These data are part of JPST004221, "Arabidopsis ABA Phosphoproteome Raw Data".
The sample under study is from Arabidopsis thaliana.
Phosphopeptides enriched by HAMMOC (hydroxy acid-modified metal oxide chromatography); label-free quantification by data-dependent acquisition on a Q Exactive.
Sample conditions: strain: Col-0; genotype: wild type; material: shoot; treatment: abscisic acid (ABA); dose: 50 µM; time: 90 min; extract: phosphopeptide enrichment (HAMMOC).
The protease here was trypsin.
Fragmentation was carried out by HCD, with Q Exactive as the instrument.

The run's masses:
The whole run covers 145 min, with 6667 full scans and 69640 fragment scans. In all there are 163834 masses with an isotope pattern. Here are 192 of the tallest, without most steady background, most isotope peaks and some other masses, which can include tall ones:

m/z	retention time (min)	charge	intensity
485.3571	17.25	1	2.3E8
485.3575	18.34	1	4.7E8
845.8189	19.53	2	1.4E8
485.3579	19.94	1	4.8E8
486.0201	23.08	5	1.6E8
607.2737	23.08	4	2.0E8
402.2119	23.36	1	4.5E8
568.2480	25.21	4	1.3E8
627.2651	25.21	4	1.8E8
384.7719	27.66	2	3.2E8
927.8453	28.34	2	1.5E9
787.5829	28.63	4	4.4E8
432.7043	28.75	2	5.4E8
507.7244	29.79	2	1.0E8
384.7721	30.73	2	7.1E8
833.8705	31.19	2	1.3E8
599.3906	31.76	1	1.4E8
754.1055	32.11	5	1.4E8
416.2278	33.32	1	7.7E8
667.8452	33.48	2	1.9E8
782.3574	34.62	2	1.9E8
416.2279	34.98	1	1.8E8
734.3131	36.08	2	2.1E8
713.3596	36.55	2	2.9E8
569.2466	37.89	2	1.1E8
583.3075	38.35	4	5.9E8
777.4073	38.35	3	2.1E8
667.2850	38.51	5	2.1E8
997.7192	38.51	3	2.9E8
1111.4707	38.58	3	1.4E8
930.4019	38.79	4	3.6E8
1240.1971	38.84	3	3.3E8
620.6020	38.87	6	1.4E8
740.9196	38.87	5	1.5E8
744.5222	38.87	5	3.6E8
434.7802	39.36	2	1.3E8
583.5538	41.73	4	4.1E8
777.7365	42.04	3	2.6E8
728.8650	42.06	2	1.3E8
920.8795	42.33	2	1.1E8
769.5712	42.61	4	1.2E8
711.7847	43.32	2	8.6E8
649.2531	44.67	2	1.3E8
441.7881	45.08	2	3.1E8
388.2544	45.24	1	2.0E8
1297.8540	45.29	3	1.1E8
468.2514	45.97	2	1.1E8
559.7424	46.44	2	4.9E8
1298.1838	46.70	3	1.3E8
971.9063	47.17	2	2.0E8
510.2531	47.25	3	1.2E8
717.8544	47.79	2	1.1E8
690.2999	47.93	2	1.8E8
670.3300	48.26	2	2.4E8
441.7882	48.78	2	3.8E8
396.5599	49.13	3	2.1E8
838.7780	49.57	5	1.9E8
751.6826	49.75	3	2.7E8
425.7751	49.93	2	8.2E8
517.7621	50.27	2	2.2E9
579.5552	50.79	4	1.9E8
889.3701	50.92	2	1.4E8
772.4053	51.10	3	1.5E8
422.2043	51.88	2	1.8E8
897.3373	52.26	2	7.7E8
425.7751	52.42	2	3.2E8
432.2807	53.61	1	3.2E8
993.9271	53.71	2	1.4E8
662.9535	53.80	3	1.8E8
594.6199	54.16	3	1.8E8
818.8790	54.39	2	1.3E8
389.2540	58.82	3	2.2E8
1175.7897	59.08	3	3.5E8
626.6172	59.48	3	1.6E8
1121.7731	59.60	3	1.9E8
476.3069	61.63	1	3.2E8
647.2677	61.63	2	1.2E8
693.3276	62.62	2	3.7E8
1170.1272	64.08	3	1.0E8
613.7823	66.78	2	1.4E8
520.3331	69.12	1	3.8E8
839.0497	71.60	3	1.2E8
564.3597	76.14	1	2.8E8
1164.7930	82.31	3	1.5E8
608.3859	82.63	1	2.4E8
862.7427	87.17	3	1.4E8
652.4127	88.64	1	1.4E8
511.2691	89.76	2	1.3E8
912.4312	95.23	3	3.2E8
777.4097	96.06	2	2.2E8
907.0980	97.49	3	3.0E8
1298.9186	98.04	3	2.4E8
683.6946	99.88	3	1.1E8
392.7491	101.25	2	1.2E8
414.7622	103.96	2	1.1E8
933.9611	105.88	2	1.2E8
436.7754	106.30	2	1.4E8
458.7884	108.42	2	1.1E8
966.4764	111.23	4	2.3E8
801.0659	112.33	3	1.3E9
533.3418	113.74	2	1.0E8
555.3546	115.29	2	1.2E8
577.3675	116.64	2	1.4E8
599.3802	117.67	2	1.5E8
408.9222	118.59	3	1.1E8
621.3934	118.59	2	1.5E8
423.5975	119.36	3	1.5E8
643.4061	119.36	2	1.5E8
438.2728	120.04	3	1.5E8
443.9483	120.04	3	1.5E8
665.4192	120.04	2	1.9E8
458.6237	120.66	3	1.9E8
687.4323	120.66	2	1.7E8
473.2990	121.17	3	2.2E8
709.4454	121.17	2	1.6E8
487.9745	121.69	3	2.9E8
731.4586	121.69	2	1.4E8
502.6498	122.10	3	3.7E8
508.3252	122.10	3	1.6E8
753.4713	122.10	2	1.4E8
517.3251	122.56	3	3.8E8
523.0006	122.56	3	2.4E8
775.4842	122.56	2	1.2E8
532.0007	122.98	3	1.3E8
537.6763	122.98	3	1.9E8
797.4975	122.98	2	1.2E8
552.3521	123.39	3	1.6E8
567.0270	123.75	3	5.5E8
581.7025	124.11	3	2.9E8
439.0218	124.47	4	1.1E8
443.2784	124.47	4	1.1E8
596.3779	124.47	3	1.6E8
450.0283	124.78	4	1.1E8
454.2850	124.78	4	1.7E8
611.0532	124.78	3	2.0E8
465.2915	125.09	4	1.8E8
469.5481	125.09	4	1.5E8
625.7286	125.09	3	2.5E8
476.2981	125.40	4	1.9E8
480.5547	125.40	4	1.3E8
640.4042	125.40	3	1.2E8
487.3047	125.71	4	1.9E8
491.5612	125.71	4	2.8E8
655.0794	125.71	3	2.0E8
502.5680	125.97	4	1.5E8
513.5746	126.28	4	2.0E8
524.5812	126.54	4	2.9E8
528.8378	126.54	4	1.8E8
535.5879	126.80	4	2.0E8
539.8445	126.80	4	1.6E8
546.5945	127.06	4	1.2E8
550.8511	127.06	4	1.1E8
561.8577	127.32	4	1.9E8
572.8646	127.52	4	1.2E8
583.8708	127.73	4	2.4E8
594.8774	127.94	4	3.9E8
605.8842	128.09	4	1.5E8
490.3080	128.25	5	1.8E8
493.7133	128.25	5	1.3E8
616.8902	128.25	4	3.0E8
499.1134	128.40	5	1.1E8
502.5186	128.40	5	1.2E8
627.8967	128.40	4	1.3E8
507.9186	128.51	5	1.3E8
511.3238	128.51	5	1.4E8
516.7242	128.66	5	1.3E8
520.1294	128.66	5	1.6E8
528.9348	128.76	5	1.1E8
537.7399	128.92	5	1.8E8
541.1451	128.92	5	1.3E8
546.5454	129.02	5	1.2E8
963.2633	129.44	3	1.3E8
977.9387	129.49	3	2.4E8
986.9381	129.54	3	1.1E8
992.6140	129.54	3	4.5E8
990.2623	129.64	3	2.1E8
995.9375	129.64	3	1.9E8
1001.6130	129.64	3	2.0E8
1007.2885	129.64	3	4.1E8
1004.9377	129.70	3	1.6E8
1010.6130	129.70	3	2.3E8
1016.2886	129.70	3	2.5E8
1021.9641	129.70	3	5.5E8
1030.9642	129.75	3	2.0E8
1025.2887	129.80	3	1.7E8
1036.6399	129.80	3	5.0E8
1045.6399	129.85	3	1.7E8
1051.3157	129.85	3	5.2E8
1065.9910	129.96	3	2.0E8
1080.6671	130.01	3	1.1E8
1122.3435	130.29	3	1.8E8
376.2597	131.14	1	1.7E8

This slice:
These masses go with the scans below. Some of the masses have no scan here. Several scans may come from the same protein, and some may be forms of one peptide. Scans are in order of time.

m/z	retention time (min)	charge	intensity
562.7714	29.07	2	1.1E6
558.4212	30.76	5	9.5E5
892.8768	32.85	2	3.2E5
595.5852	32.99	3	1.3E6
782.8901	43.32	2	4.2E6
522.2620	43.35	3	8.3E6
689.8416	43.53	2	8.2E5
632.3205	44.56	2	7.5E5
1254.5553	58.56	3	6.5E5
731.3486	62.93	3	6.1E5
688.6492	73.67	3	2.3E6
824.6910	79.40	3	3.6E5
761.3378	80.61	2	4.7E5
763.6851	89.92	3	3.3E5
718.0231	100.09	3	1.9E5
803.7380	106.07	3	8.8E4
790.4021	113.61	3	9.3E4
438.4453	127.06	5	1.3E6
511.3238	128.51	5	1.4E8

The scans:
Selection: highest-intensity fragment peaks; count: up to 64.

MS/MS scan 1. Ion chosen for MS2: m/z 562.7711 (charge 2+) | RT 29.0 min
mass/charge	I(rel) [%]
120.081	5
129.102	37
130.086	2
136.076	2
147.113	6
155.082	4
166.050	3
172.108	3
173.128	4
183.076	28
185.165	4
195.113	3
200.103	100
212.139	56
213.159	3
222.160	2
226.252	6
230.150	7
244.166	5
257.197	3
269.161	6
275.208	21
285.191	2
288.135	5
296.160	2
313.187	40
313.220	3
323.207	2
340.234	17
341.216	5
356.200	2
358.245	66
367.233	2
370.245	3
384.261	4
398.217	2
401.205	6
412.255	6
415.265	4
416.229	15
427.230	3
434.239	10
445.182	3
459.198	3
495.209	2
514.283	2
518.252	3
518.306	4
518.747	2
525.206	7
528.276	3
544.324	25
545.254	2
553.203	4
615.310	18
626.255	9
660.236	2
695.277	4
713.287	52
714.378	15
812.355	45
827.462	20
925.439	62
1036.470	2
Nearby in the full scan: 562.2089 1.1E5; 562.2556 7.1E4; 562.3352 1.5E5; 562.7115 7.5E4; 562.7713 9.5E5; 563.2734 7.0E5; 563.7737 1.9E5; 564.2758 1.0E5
Ion assignments: 147.113 = y1; 244.166 = y2; 525.206 = y5; 626.255 = y6; 713.287 = y7; 812.355 = y8; 925.439 = y9; 200.103 = b2; 313.187 = b3; 412.255 = b4; 714.378 = b8; 129.102 = y1-18; 130.086 = y1-17; 427.230 = y5-98; 528.276 = y6-98; 615.310 = y7-98; 695.277 = y7-18; 827.462 = y9-98; 1036.470 = y10-17; 518.252 = y10-18^2; 183.076 = b2-17; 296.160 = b3-17; 172.108 = a2; 285.191 = a3; 384.261 = a4; 185.165 = LV-28 internal; 213.159 = LV internal; 341.216 = QLV internal
Ranking:
1. AQLVSTGGS[Phospho]PK, 0.85
2. AQLVST[Phospho]GGSPK, 0.15

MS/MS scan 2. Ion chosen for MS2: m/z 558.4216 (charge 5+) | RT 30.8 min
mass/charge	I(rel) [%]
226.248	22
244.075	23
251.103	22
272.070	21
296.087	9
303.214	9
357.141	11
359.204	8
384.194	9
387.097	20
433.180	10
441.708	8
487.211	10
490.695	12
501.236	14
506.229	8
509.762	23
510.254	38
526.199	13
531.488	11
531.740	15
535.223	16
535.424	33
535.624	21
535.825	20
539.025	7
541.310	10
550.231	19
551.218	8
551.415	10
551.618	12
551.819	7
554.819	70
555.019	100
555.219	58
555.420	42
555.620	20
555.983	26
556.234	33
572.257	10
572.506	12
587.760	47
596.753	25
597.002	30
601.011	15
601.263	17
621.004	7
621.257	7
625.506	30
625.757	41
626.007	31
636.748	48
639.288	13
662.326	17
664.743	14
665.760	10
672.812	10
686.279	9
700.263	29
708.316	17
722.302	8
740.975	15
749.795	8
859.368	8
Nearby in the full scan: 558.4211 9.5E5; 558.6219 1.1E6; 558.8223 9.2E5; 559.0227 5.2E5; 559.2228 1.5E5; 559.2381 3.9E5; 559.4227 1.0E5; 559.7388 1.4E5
Ion assignments: 303.214 = y2; 433.180 = y6^2; 490.695 = y7^2; 555.219 = y8^2; 636.748 = y9^2; 686.279 = y10^2; 740.975 = y18^3; 384.194 = y6-98^2; 441.708 = y7-98^2; 506.229 = y8-98^2; 587.760 = y9-98^2; 672.812 = y11-98^2; 272.070 = b2-18; 387.097 = b3-18; 664.743 = b11-18^2; 700.263 = b12-18^2; 749.795 = b13-18^2; 554.819 = prec-18^5; 555.019 = prec-17^5
Ranking:
1. EC[Carbamidomethyl]DYGTHVHSC[Carbamidomethyl]AVYEDHES[Phospho]EKR, 0.90

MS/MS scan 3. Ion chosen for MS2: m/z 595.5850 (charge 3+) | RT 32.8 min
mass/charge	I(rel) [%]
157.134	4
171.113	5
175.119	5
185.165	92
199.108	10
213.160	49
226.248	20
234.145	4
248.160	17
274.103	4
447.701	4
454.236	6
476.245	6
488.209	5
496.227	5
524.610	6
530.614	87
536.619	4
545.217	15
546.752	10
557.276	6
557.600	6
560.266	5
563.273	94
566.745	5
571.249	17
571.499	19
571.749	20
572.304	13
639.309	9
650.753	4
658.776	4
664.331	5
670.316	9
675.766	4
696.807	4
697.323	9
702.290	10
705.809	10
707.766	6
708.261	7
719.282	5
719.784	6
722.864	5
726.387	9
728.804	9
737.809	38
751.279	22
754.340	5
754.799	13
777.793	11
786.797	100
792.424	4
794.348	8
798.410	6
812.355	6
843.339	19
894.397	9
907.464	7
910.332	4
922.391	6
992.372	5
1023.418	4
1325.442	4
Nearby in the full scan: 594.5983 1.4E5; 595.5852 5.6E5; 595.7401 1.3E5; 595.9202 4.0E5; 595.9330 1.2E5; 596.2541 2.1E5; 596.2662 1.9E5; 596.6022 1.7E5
Ion assignments: 248.160 = y2; 910.332 = y7; 1023.418 = y8; 707.766 = y11^2; 751.279 = y12^2; 786.797 = y13^2; 843.339 = y14^2; 213.160 = b2; 560.266 = y5-98; 697.323 = y6-98; 812.355 = y7-98; 658.776 = y11-98^2; 675.766 = y11-64^2; 702.290 = y12-98^2; 719.282 = y12-64^2; 737.809 = y13-98^2; 754.799 = y13-64^2; 777.793 = y13-18^2; 794.348 = y14-98^2; 185.165 = a2; 274.103 = ASD internal; 708.261 = y11^2 M+1; 719.784 = y12-64^2 M+1
Ranking:
1. VLASDM[Oxidation]ELDHS[Phospho]NETK, 0.95

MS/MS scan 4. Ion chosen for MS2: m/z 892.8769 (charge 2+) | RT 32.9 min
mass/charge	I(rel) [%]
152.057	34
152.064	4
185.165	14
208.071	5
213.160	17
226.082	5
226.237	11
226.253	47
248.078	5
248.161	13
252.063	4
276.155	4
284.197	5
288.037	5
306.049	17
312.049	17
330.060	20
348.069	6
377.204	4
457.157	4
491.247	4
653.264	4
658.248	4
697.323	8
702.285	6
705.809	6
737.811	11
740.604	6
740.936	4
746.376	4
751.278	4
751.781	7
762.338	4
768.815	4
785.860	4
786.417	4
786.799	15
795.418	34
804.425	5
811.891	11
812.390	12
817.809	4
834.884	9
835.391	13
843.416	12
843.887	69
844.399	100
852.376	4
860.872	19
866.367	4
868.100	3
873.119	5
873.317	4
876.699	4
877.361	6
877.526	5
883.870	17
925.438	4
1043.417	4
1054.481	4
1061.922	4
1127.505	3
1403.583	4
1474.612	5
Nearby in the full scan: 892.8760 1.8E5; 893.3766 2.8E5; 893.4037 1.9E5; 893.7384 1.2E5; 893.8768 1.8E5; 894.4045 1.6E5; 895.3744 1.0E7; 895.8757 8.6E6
Same neutral mass as scan 3, at another charge and at about the same time. Shared peaks include that scan's b2, y2, y12^2 and y13^2.
Ion assignments: 248.161 = y2; 377.204 = y3; 491.247 = y4; 658.248 = y5; 751.278 = y12^2; 786.799 = y13^2; 213.160 = b2; 284.197 = b3; 762.338 = b7; 1127.505 = b10; 697.323 = y6-98; 925.438 = y8-98; 1054.481 = y9-98; 1403.583 = y12-98; 702.285 = y12-98^2; 1474.612 = y13-98; 737.811 = y13-98^2; 185.165 = a2; 843.887 = prec-98^2; 860.872 = prec-64^2; 883.870 = prec-18^2; 751.781 = y12^2 M+1
Ranking:
1. VLASDM[Oxidation]ELDHS[Phospho]NETK, 0.99

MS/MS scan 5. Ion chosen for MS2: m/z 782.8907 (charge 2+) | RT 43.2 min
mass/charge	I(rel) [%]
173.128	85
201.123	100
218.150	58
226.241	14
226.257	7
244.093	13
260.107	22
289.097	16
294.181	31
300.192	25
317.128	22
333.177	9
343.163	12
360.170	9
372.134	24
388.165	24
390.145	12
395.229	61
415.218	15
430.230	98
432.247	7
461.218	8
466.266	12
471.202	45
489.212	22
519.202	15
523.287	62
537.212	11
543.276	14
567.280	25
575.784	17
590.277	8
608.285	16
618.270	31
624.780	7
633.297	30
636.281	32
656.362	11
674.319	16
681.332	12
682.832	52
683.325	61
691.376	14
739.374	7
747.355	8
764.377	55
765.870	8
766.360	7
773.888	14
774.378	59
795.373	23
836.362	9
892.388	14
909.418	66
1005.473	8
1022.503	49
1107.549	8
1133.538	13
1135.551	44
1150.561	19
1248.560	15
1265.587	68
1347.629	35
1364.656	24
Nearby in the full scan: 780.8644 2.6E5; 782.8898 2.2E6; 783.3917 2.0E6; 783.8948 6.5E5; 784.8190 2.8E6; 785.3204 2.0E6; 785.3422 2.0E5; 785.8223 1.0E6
Ion assignments: 218.150 = y2; 333.177 = y3; 430.230 = y4; 681.332 = y6; 795.373 = y7; 909.418 = y8; 1022.503 = y9; 1150.561 = y10; 575.784 = y10^2; 1265.587 = y11; 633.297 = y11^2; 1364.656 = y12; 682.832 = y12^2; 739.374 = y13^2; 201.123 = b2; 300.192 = b3; 415.218 = b4; 543.276 = b5; 656.362 = b6; 1135.551 = b10; 1347.629 = b12; 674.319 = b12^2; 892.388 = y8-17; 1005.473 = y9-17; 1133.538 = y10-17; 1248.560 = y11-17; 624.780 = y11-17^2; 608.285 = b11-17^2; 173.128 = a2; 1107.549 = a10; 773.888 = prec-18^2; 774.378 = prec-17^2; 244.093 = DQ internal; 343.163 = VDQ internal
Ranking:
1. SLVDQLNNNHPDAK, 0.99

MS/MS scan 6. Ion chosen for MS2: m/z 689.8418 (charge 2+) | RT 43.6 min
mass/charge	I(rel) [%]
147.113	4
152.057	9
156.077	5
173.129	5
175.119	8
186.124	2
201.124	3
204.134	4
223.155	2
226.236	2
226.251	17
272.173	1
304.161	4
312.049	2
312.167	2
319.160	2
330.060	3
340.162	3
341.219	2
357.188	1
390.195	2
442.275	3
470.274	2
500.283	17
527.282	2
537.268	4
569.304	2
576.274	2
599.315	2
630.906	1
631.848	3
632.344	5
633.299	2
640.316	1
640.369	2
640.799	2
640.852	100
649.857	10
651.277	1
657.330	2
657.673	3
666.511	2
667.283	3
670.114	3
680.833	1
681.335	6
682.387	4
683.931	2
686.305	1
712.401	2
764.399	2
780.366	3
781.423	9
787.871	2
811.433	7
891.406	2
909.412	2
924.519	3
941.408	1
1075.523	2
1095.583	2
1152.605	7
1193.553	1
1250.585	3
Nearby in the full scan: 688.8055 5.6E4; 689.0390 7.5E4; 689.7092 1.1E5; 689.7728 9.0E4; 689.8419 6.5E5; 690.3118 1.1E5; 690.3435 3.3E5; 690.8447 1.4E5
Ion assignments: 175.119 = y1; 304.161 = y2; 500.283 = y4; 667.283 = y5; 780.366 = y6; 909.412 = y7; 1193.553 = y10; 1250.585 = y11; 186.124 = b2; 357.188 = b4; 470.274 = b5; 599.315 = b6; 712.401 = b7; 1075.523 = b10; 569.304 = y5-98; 682.387 = y6-98; 811.433 = y7-98; 891.406 = y7-18; 924.519 = y8-98; 1095.583 = y10-98; 1152.605 = y11-98; 340.162 = b4-17; 781.423 = b8-98; 442.275 = a5; 640.852 = prec-98^2; 680.833 = prec-18^2; 681.335 = prec-17^2
Ranking:
1. KGGNIELS[Phospho]PVER, 0.99

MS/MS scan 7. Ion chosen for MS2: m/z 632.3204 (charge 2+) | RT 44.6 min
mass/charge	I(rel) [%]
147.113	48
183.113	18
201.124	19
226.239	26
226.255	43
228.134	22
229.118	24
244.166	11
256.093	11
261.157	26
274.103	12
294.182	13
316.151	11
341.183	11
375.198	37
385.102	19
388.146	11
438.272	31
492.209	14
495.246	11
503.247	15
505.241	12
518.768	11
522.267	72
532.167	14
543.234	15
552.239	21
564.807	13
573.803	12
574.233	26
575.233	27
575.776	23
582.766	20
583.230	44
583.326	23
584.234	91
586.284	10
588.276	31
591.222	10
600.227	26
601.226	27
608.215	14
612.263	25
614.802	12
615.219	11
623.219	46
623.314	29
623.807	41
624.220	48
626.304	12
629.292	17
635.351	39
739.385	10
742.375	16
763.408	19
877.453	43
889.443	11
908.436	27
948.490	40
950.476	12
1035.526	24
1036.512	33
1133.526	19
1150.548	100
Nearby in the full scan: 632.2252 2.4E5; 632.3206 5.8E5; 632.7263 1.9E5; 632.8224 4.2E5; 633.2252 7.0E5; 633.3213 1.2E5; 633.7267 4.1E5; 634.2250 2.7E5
Ion assignments: 147.113 = y1; 261.157 = y2; 375.198 = y3; 522.267 = y4; 635.351 = y5; 763.408 = y6; 877.453 = y7; 948.490 = y8; 1035.526 = y9; 1150.548 = y10; 575.776 = y10^2; 229.118 = b2; 316.151 = b3; 629.292 = b6; 742.375 = b7; 889.443 = b8; 505.241 = y4-17; 1133.526 = y10-17; 612.263 = b6-17; 201.124 = a2; 623.314 = prec-18^2; 623.807 = prec-17^2; 256.093 = N[Deamidated]SA-18 internal; 274.103 = N[Deamidated]SA internal; 388.146 = N[Deamidated]SAN internal
Ranking:
1. IN[Deamidated]SANQIFNNK, 0.98

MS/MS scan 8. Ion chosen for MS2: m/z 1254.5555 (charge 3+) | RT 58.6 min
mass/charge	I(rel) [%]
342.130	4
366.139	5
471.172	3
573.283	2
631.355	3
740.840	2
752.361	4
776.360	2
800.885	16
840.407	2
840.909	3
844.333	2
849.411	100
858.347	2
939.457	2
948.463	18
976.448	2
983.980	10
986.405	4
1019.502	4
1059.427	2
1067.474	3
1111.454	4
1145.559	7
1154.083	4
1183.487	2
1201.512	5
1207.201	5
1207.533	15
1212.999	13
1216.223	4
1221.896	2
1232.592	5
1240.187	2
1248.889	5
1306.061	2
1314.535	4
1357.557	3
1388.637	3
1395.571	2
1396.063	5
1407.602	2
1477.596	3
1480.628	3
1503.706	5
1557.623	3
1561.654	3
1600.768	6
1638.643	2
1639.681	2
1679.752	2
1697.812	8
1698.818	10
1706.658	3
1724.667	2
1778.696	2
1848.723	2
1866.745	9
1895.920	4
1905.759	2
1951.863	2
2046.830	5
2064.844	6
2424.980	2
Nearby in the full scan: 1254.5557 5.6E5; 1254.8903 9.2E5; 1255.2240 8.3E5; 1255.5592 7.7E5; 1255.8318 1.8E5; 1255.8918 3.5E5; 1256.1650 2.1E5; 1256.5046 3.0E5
Ion assignments: 631.355 = y5; 1145.559 = y11; 573.283 = y11^2; 1232.592 = y12; 1503.706 = y15; 752.361 = y15^2; 1600.768 = y16; 800.885 = y16^2; 1697.812 = y17; 849.411 = y17^2; 1895.920 = y19; 948.463 = y19^2; 983.980 = y20^2; 1019.502 = y21^2; 1154.083 = y24^2; 1388.637 = y28^2; 1207.201 = y36^3; 858.347 = b9; 986.405 = b10; 1201.512 = b12; 1724.667 = b17; 1866.745 = b19; 2064.844 = b21; 840.407 = y17-18^2; 840.909 = y17-17^2; 939.457 = y19-18^2; 1183.487 = b12-18; 1357.557 = b14-98; 1706.658 = b17-18; 1778.696 = b18-17; 1848.723 = b19-18; 2046.830 = b21-18; 1221.896 = prec-98^3; 1248.889 = prec-17^3; 342.130 = PED internal; 471.172 = PEDE internal; 1207.533 = y36^3 M+1; 1698.818 = y17 M+1
Ranking:
1. AAPEDESSAQSQSS[Phospho]PATAAPTPPPSSSPSSAGDHYLAK, 0.65
2. AAPEDESSAQS[Phospho]QSSPATAAPTPPPSSSPSSAGDHYLAK, 0.10
3. AAPEDESSAQSQS[Phospho]SPATAAPTPPPSSSPSSAGDHYLAK, 0.10

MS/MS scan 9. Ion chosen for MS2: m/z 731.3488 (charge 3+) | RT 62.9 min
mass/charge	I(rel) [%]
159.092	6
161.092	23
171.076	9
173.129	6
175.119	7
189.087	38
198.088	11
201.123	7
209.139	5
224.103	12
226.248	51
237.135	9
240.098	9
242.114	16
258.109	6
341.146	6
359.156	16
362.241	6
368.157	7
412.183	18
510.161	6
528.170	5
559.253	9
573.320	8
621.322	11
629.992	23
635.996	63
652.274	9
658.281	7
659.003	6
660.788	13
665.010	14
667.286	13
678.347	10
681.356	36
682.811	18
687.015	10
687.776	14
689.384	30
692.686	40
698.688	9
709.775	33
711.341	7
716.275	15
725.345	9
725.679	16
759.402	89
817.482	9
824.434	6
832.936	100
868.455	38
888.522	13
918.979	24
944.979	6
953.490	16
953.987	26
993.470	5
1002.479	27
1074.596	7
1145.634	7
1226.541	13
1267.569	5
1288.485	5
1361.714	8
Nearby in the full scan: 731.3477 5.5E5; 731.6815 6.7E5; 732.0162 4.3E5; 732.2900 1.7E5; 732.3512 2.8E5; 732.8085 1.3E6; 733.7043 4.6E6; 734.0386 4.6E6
Ion assignments: 362.241 = y3; 689.384 = y6; 817.482 = y7; 888.522 = y8; 1074.596 = y9; 1145.634 = y10; 573.320 = y10^2; 1361.714 = y12; 681.356 = y12^2; 759.402 = y14^2; 832.936 = y15^2; 868.455 = y16^2; 918.979 = y17^2; 1002.479 = y18^2; 189.087 = b2; 528.170 = b5; 953.490 = y18-98^2; 993.470 = y18-18^2; 171.076 = b2-18; 258.109 = b3-98; 359.156 = b4-98; 510.161 = b5-18; 161.092 = a2; 698.688 = prec-98^3; 725.345 = prec-18^3; 725.679 = prec-17^3; 159.092 = imm. W; 953.987 = y18-98^2 M+1
Ranking:
1. TSS[Phospho]TAFGVSEAWAKPTESKK, 0.98

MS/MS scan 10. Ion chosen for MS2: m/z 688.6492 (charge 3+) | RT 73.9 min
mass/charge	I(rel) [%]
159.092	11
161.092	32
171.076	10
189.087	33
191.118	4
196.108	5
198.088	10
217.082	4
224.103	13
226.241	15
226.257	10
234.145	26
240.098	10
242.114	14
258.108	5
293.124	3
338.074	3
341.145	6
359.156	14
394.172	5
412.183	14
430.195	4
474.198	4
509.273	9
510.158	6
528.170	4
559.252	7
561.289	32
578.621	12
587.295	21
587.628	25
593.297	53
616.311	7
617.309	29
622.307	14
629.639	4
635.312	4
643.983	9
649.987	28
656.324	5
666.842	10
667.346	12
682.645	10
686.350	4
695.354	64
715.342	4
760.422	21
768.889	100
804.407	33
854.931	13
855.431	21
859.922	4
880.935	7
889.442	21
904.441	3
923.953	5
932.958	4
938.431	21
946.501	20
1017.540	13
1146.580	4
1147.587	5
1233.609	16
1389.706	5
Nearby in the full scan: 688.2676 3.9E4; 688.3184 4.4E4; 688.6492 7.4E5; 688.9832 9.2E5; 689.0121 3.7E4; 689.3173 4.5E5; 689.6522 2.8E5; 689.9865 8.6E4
Against scan 9, this peptide measures about 128.10 Da lighter. The peaks in common include scan 9's b2 and b5. Shifted by that mass: scan 9's y3 to 234.145 (y2 here), y6 to 561.289 (y5 here), y8 to 760.422 (y7 here), y9 to 946.501 (y8 here), y10 to 1017.540 (y9 here).
Ion assignments: 234.145 = y2; 561.289 = y5; 760.422 = y7; 946.501 = y8; 1017.540 = y9; 509.273 = y9^2; 1146.580 = y10; 1233.609 = y11; 617.309 = y11^2; 666.842 = y12^2; 1389.706 = y13; 695.354 = y13^2; 768.889 = y14^2; 804.407 = y15^2; 854.931 = y16^2; 938.431 = y17^2; 189.087 = b2; 528.170 = b5; 686.350 = y13-18^2; 889.442 = y17-98^2; 932.958 = y18-98^2; 171.076 = b2-18; 258.108 = b3-98; 338.074 = b3-18; 359.156 = b4-98; 430.195 = b5-98; 510.158 = b5-18; 161.092 = a2; 682.645 = prec-18^3; 217.082 = SE internal; 474.198 = SEAW internal; 159.092 = imm. W; 667.346 = y12^2 M+1; 855.431 = y16^2 M+1; 1147.587 = y10 M+1
Ranking:
1. TSS[Phospho]TAFGVSEAWAKPTESK, 0.98

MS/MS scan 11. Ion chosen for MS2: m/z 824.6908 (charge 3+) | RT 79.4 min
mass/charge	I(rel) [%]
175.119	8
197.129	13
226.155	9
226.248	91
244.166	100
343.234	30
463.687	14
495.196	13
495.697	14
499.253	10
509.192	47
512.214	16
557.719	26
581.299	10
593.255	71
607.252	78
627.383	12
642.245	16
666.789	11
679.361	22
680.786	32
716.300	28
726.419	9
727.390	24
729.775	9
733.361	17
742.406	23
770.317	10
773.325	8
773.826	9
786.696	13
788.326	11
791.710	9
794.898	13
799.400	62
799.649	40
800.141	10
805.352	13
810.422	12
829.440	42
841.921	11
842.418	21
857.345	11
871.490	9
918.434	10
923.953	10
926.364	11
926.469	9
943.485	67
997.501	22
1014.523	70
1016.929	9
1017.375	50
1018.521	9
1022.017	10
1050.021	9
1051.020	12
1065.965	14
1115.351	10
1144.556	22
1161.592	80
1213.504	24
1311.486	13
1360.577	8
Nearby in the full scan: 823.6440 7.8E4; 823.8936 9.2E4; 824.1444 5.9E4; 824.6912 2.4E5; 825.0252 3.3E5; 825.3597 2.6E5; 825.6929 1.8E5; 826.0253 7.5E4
Ion assignments: 244.166 = y2; 343.234 = y3; 627.383 = y6; 742.406 = y7; 829.440 = y8; 943.485 = y9; 1014.523 = y10; 1161.592 = y11; 581.299 = y11^2; 679.361 = y13^2; 788.326 = b7; 1115.351 = b9; 1311.486 = b11; 729.775 = b12^2; 226.155 = y2-18; 997.501 = y10-17; 499.253 = y10-17^2; 1144.556 = y11-17; 770.317 = b7-18; 857.345 = b8-98; 1017.375 = b9-98; 509.192 = b9-98^2; 557.719 = b10-98^2; 1213.504 = b11-98; 607.252 = b11-98^2; 1360.577 = b12-98; 680.786 = b12-98^2; 716.300 = b13-98^2; 773.325 = b14-98^2; 1065.965 = b20-98^2; 197.129 = PV internal; 773.826 = b14-98^2 M+1
Ranking:
1. DM[Oxidation]HTTSVS[Phospho]C[Carbamidomethyl]PVFANSN[Deamidated]GNIVPK, 0.90

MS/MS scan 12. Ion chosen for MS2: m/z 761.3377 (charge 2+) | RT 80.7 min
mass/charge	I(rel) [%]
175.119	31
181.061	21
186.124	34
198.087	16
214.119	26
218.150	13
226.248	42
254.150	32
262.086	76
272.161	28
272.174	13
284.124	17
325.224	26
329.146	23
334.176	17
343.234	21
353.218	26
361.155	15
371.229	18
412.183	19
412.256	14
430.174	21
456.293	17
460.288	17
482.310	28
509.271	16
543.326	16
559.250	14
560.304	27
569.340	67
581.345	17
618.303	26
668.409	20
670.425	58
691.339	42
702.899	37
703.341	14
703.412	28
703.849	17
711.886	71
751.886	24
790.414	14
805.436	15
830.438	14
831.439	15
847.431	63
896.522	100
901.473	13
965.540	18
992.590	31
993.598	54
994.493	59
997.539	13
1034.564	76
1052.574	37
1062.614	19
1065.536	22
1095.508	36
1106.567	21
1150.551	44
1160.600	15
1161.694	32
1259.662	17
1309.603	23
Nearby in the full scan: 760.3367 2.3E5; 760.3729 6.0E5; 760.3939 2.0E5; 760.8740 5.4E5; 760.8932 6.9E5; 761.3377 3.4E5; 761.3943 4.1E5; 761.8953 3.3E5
Ion assignments: 218.150 = y2; 691.339 = y6; 790.414 = y7; 847.431 = y8; 994.493 = y9; 1065.536 = y10; 618.303 = y12-98^2
Ranking:
1. TSS[Phospho]TAFGVSEAWAK, 0.35
2. TS[Phospho]STAFGVSEAWAK, 0.20
3. TSST[Phospho]AFGVSEAWAK, 0.20
4. T[Phospho]SSTAFGVSEAWAK, 0.15

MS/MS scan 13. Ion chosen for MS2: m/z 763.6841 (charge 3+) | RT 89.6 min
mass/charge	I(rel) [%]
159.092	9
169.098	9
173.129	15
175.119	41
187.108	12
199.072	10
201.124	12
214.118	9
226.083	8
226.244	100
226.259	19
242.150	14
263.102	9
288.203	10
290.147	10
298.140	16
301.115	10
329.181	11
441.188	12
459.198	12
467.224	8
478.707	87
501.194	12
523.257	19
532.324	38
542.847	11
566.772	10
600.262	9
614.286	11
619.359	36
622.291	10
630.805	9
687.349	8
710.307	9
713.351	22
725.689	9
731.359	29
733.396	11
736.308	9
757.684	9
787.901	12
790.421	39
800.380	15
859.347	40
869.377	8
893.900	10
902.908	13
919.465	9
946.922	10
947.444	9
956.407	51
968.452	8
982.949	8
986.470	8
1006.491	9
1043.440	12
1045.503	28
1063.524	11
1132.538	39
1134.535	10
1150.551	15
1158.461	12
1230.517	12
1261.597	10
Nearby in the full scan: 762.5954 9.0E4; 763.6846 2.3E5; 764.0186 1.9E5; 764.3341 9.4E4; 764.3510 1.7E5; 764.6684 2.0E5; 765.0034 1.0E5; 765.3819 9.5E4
Ion assignments: 175.119 = y1; 288.203 = y2; 532.324 = y4; 619.359 = y5; 733.396 = y6; 790.421 = y7; 919.465 = y8; 1230.517 = y11; 187.108 = b2; 731.359 = b8; 1045.503 = y10-98; 523.257 = y10-98^2; 1132.538 = y11-98; 566.772 = y11-98^2; 630.805 = y12-98^2; 687.349 = y13-98^2; 169.098 = b2-18; 298.140 = b3-18; 600.262 = b7-18; 713.351 = b8-18; 800.380 = b9-18; 757.684 = prec-18^3; 242.150 = GAL internal; 329.181 = SLQ internal
Ranking:
1. VSESSGALSLQSGS[Phospho]EGNSPFIR, 0.80
2. VSESSGALSLQS[Phospho]GSEGNSPFIR, 0.20
Likely co-fragmented peptide: ENGWPTSTIFDSPPQNDDDR (3+), giving 290.147 = y2; 301.115 = b3; 956.407 = y8; 1043.440 = y9; 1158.461 = y10

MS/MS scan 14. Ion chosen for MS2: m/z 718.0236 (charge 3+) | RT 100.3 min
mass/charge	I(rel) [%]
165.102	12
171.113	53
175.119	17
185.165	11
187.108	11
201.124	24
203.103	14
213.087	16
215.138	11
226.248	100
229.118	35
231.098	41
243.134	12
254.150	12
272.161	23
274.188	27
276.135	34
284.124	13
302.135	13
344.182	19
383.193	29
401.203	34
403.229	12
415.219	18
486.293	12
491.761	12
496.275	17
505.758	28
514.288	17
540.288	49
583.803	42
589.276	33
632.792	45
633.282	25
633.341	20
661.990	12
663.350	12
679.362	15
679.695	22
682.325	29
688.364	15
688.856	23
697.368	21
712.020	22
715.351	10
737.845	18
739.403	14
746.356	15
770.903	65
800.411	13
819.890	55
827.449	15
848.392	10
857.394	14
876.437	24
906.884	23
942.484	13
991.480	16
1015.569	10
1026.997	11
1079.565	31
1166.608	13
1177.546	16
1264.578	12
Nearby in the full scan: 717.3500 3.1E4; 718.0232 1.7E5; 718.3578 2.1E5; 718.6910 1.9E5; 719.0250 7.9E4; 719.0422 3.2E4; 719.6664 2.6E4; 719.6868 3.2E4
Ion assignments: 175.119 = y1; 274.188 = y2; 403.229 = y3; 663.350 = y5; 800.411 = y6; 1177.546 = y9; 589.276 = y9^2; 1264.578 = y10; 632.792 = y10^2; 682.325 = y11^2; 746.356 = y12^2; 819.890 = y13^2; 876.437 = y14^2; 991.480 = y16^2; 1026.997 = y17^2; 171.113 = b2; 272.161 = b3; 401.203 = b4; 514.288 = b5; 491.761 = y8-98^2; 1079.565 = y9-98; 540.288 = y9-98^2; 1166.608 = y10-98; 583.803 = y10-98^2; 633.341 = y11-98^2; 697.368 = y12-98^2; 737.845 = y12-17^2; 770.903 = y13-98^2; 827.449 = y14-98^2; 942.484 = y16-98^2; 254.150 = b3-18; 383.193 = b4-18; 496.275 = b5-18; 486.293 = a5; 712.020 = prec-18^3; 187.108 = VS internal; 201.124 = EV-28 internal; 203.103 = TE-28 internal; 213.087 = TE-18 internal; 215.138 = EI-28 internal; 229.118 = EV internal; 231.098 = TE internal; 243.134 = EI internal; 276.135 = FQ internal; 284.124 = ATE-18 internal; 302.135 = ATE internal; 344.182 = TEI internal; 415.219 = ATEI internal
Ranking:
1. VATEIFQVSPS[Phospho]LHM[Oxidation]IEVR, 0.99

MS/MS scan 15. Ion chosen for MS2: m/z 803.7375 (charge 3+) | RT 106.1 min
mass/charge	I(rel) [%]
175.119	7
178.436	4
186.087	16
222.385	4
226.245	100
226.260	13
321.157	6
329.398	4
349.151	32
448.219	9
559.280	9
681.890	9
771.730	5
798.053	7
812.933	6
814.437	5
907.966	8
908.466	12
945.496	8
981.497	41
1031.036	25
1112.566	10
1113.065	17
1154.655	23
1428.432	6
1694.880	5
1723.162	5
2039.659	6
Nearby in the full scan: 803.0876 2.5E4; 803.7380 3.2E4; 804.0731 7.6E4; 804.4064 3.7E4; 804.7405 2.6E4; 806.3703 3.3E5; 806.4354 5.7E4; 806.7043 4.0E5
Ion assignments: 175.119 = y1; 1154.655 = y11; 812.933 = y15^2; 907.966 = y16^2; 981.497 = y17^2; 1031.036 = y18^2; 1112.566 = y19^2; 186.087 = b2; 349.151 = b3; 448.219 = b4; 321.157 = a3; 908.466 = y16^2 M+1; 1113.065 = y19^2 M+1
Ranking:
1. NAYVFW[Trp->Kynurenin]DAFHPTEAANVIIAR, 0.40

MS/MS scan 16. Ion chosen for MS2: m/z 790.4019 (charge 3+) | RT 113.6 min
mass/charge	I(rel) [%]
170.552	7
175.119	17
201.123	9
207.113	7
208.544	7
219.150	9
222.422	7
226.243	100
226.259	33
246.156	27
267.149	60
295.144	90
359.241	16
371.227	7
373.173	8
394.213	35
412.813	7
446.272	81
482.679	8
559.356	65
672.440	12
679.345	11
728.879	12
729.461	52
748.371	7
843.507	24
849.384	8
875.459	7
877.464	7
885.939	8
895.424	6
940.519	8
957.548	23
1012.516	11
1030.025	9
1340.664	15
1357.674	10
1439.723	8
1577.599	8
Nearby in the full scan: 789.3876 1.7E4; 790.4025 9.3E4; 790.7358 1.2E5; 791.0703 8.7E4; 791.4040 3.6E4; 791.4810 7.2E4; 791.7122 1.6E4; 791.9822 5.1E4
Ion assignments: 175.119 = y1; 246.156 = y2; 359.241 = y3; 446.272 = y4; 559.356 = y5; 672.440 = y6; 729.461 = y7; 843.507 = y8; 957.548 = y9; 1357.674 = y13; 679.345 = y13^2; 728.879 = y14^2; 295.144 = b2; 394.213 = b3; 1012.516 = b9; 940.519 = y9-17; 1340.664 = y13-17; 1439.723 = y14-17; 267.149 = a2; 201.123 = SL internal; 371.227 = GLIS internal; 373.173 = GDSL internal
Ranking:
1. FFVFGDSLVDNGNNNGLISIAR, 0.99

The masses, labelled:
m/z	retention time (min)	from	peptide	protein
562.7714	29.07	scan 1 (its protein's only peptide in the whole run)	AQLVSTGGS[Phospho]PK (site uncertain)	EAF1A (or a close relative) (rests on one peptide)
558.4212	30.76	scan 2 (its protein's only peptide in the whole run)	EC[Carbamidomethyl]DYGTHVHSC[Carbamidomethyl]AVYEDHES[Phospho]EKR	At2g44380 (O64872) (rests on one peptide)
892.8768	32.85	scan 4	VLASDM[Oxidation]ELDHS[Phospho]NETK	WRKY1
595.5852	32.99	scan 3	VLASDM[Oxidation]ELDHS[Phospho]NETK	WRKY1
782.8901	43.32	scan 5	SLVDQLNNNHPDAK	At1g29670
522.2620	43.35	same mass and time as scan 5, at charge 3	SLVDQLNNNHPDAK	At1g29670
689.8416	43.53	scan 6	KGGNIELS[Phospho]PVER	WRKY1
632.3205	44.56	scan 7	IN[Deamidated]SANQIFNNK	At1g29670
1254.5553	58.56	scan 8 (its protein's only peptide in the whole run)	AAPEDESSAQSQSS[Phospho]PATAAPTPPPSSSPSSAGDHYLAK (site uncertain)	Uncharacterized protein (A0A654F7D2) (rests on one peptide)
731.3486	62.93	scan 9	TSS[Phospho]TAFGVSEAWAKPTESKK	NUP1
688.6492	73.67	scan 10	TSS[Phospho]TAFGVSEAWAKPTESK	NUP1
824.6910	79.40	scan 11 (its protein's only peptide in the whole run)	DM[Oxidation]HTTSVS[Phospho]C[Carbamidomethyl]PVFANSN[Deamidated]GNIVPK	EAF1A (or a close relative) (rests on one peptide)
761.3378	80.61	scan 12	TSS[Phospho]TAFGVSEAWAK (site uncertain)	NUP1
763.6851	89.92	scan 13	VSESSGALSLQSGS[Phospho]EGNSPFIR (site uncertain)	WRKY1
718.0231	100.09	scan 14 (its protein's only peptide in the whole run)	VATEIFQVSPS[Phospho]LHM[Oxidation]IEVR	CIPK26 (rests on one peptide)
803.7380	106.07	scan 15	NAYVFW[Trp->Kynurenin]DAFHPTEAANVIIAR (only a guess)	At1g29670, if the peptide is right
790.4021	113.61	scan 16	FFVFGDSLVDNGNNNGLISIAR	At1g29670
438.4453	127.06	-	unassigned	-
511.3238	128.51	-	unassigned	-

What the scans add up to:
- Scans 1 and 11: 2 peptides of Chromatin modification-related protein EAF1 A (EAF1A, F4J7T3). These scans cover residues 239-260 and 317-327 of its 1957 residues. Each could also come from a close relative.
- Scans 3, 4, 6 and 13: 3 peptides of WRKY transcription factor 1 (WRKY1, Q9SI37). These scans cover residues 7-21, 85-106 and 277-288 of its 487 residues.
- Scans 5, 7 and 16: 3 peptides of GDSL esterase/lipase At1g29670 (At1g29670, Q9C7N4). These scans cover residues 33-54, 243-253 and 256-269 of its 363 residues. Scan 15 may belong here too.
- Scans 9, 10 and 12: 3 peptides of Nuclear pore complex protein NUP1 (NUP1, Q9CAF4). These scans cover residues 706-725 of its 1309 residues.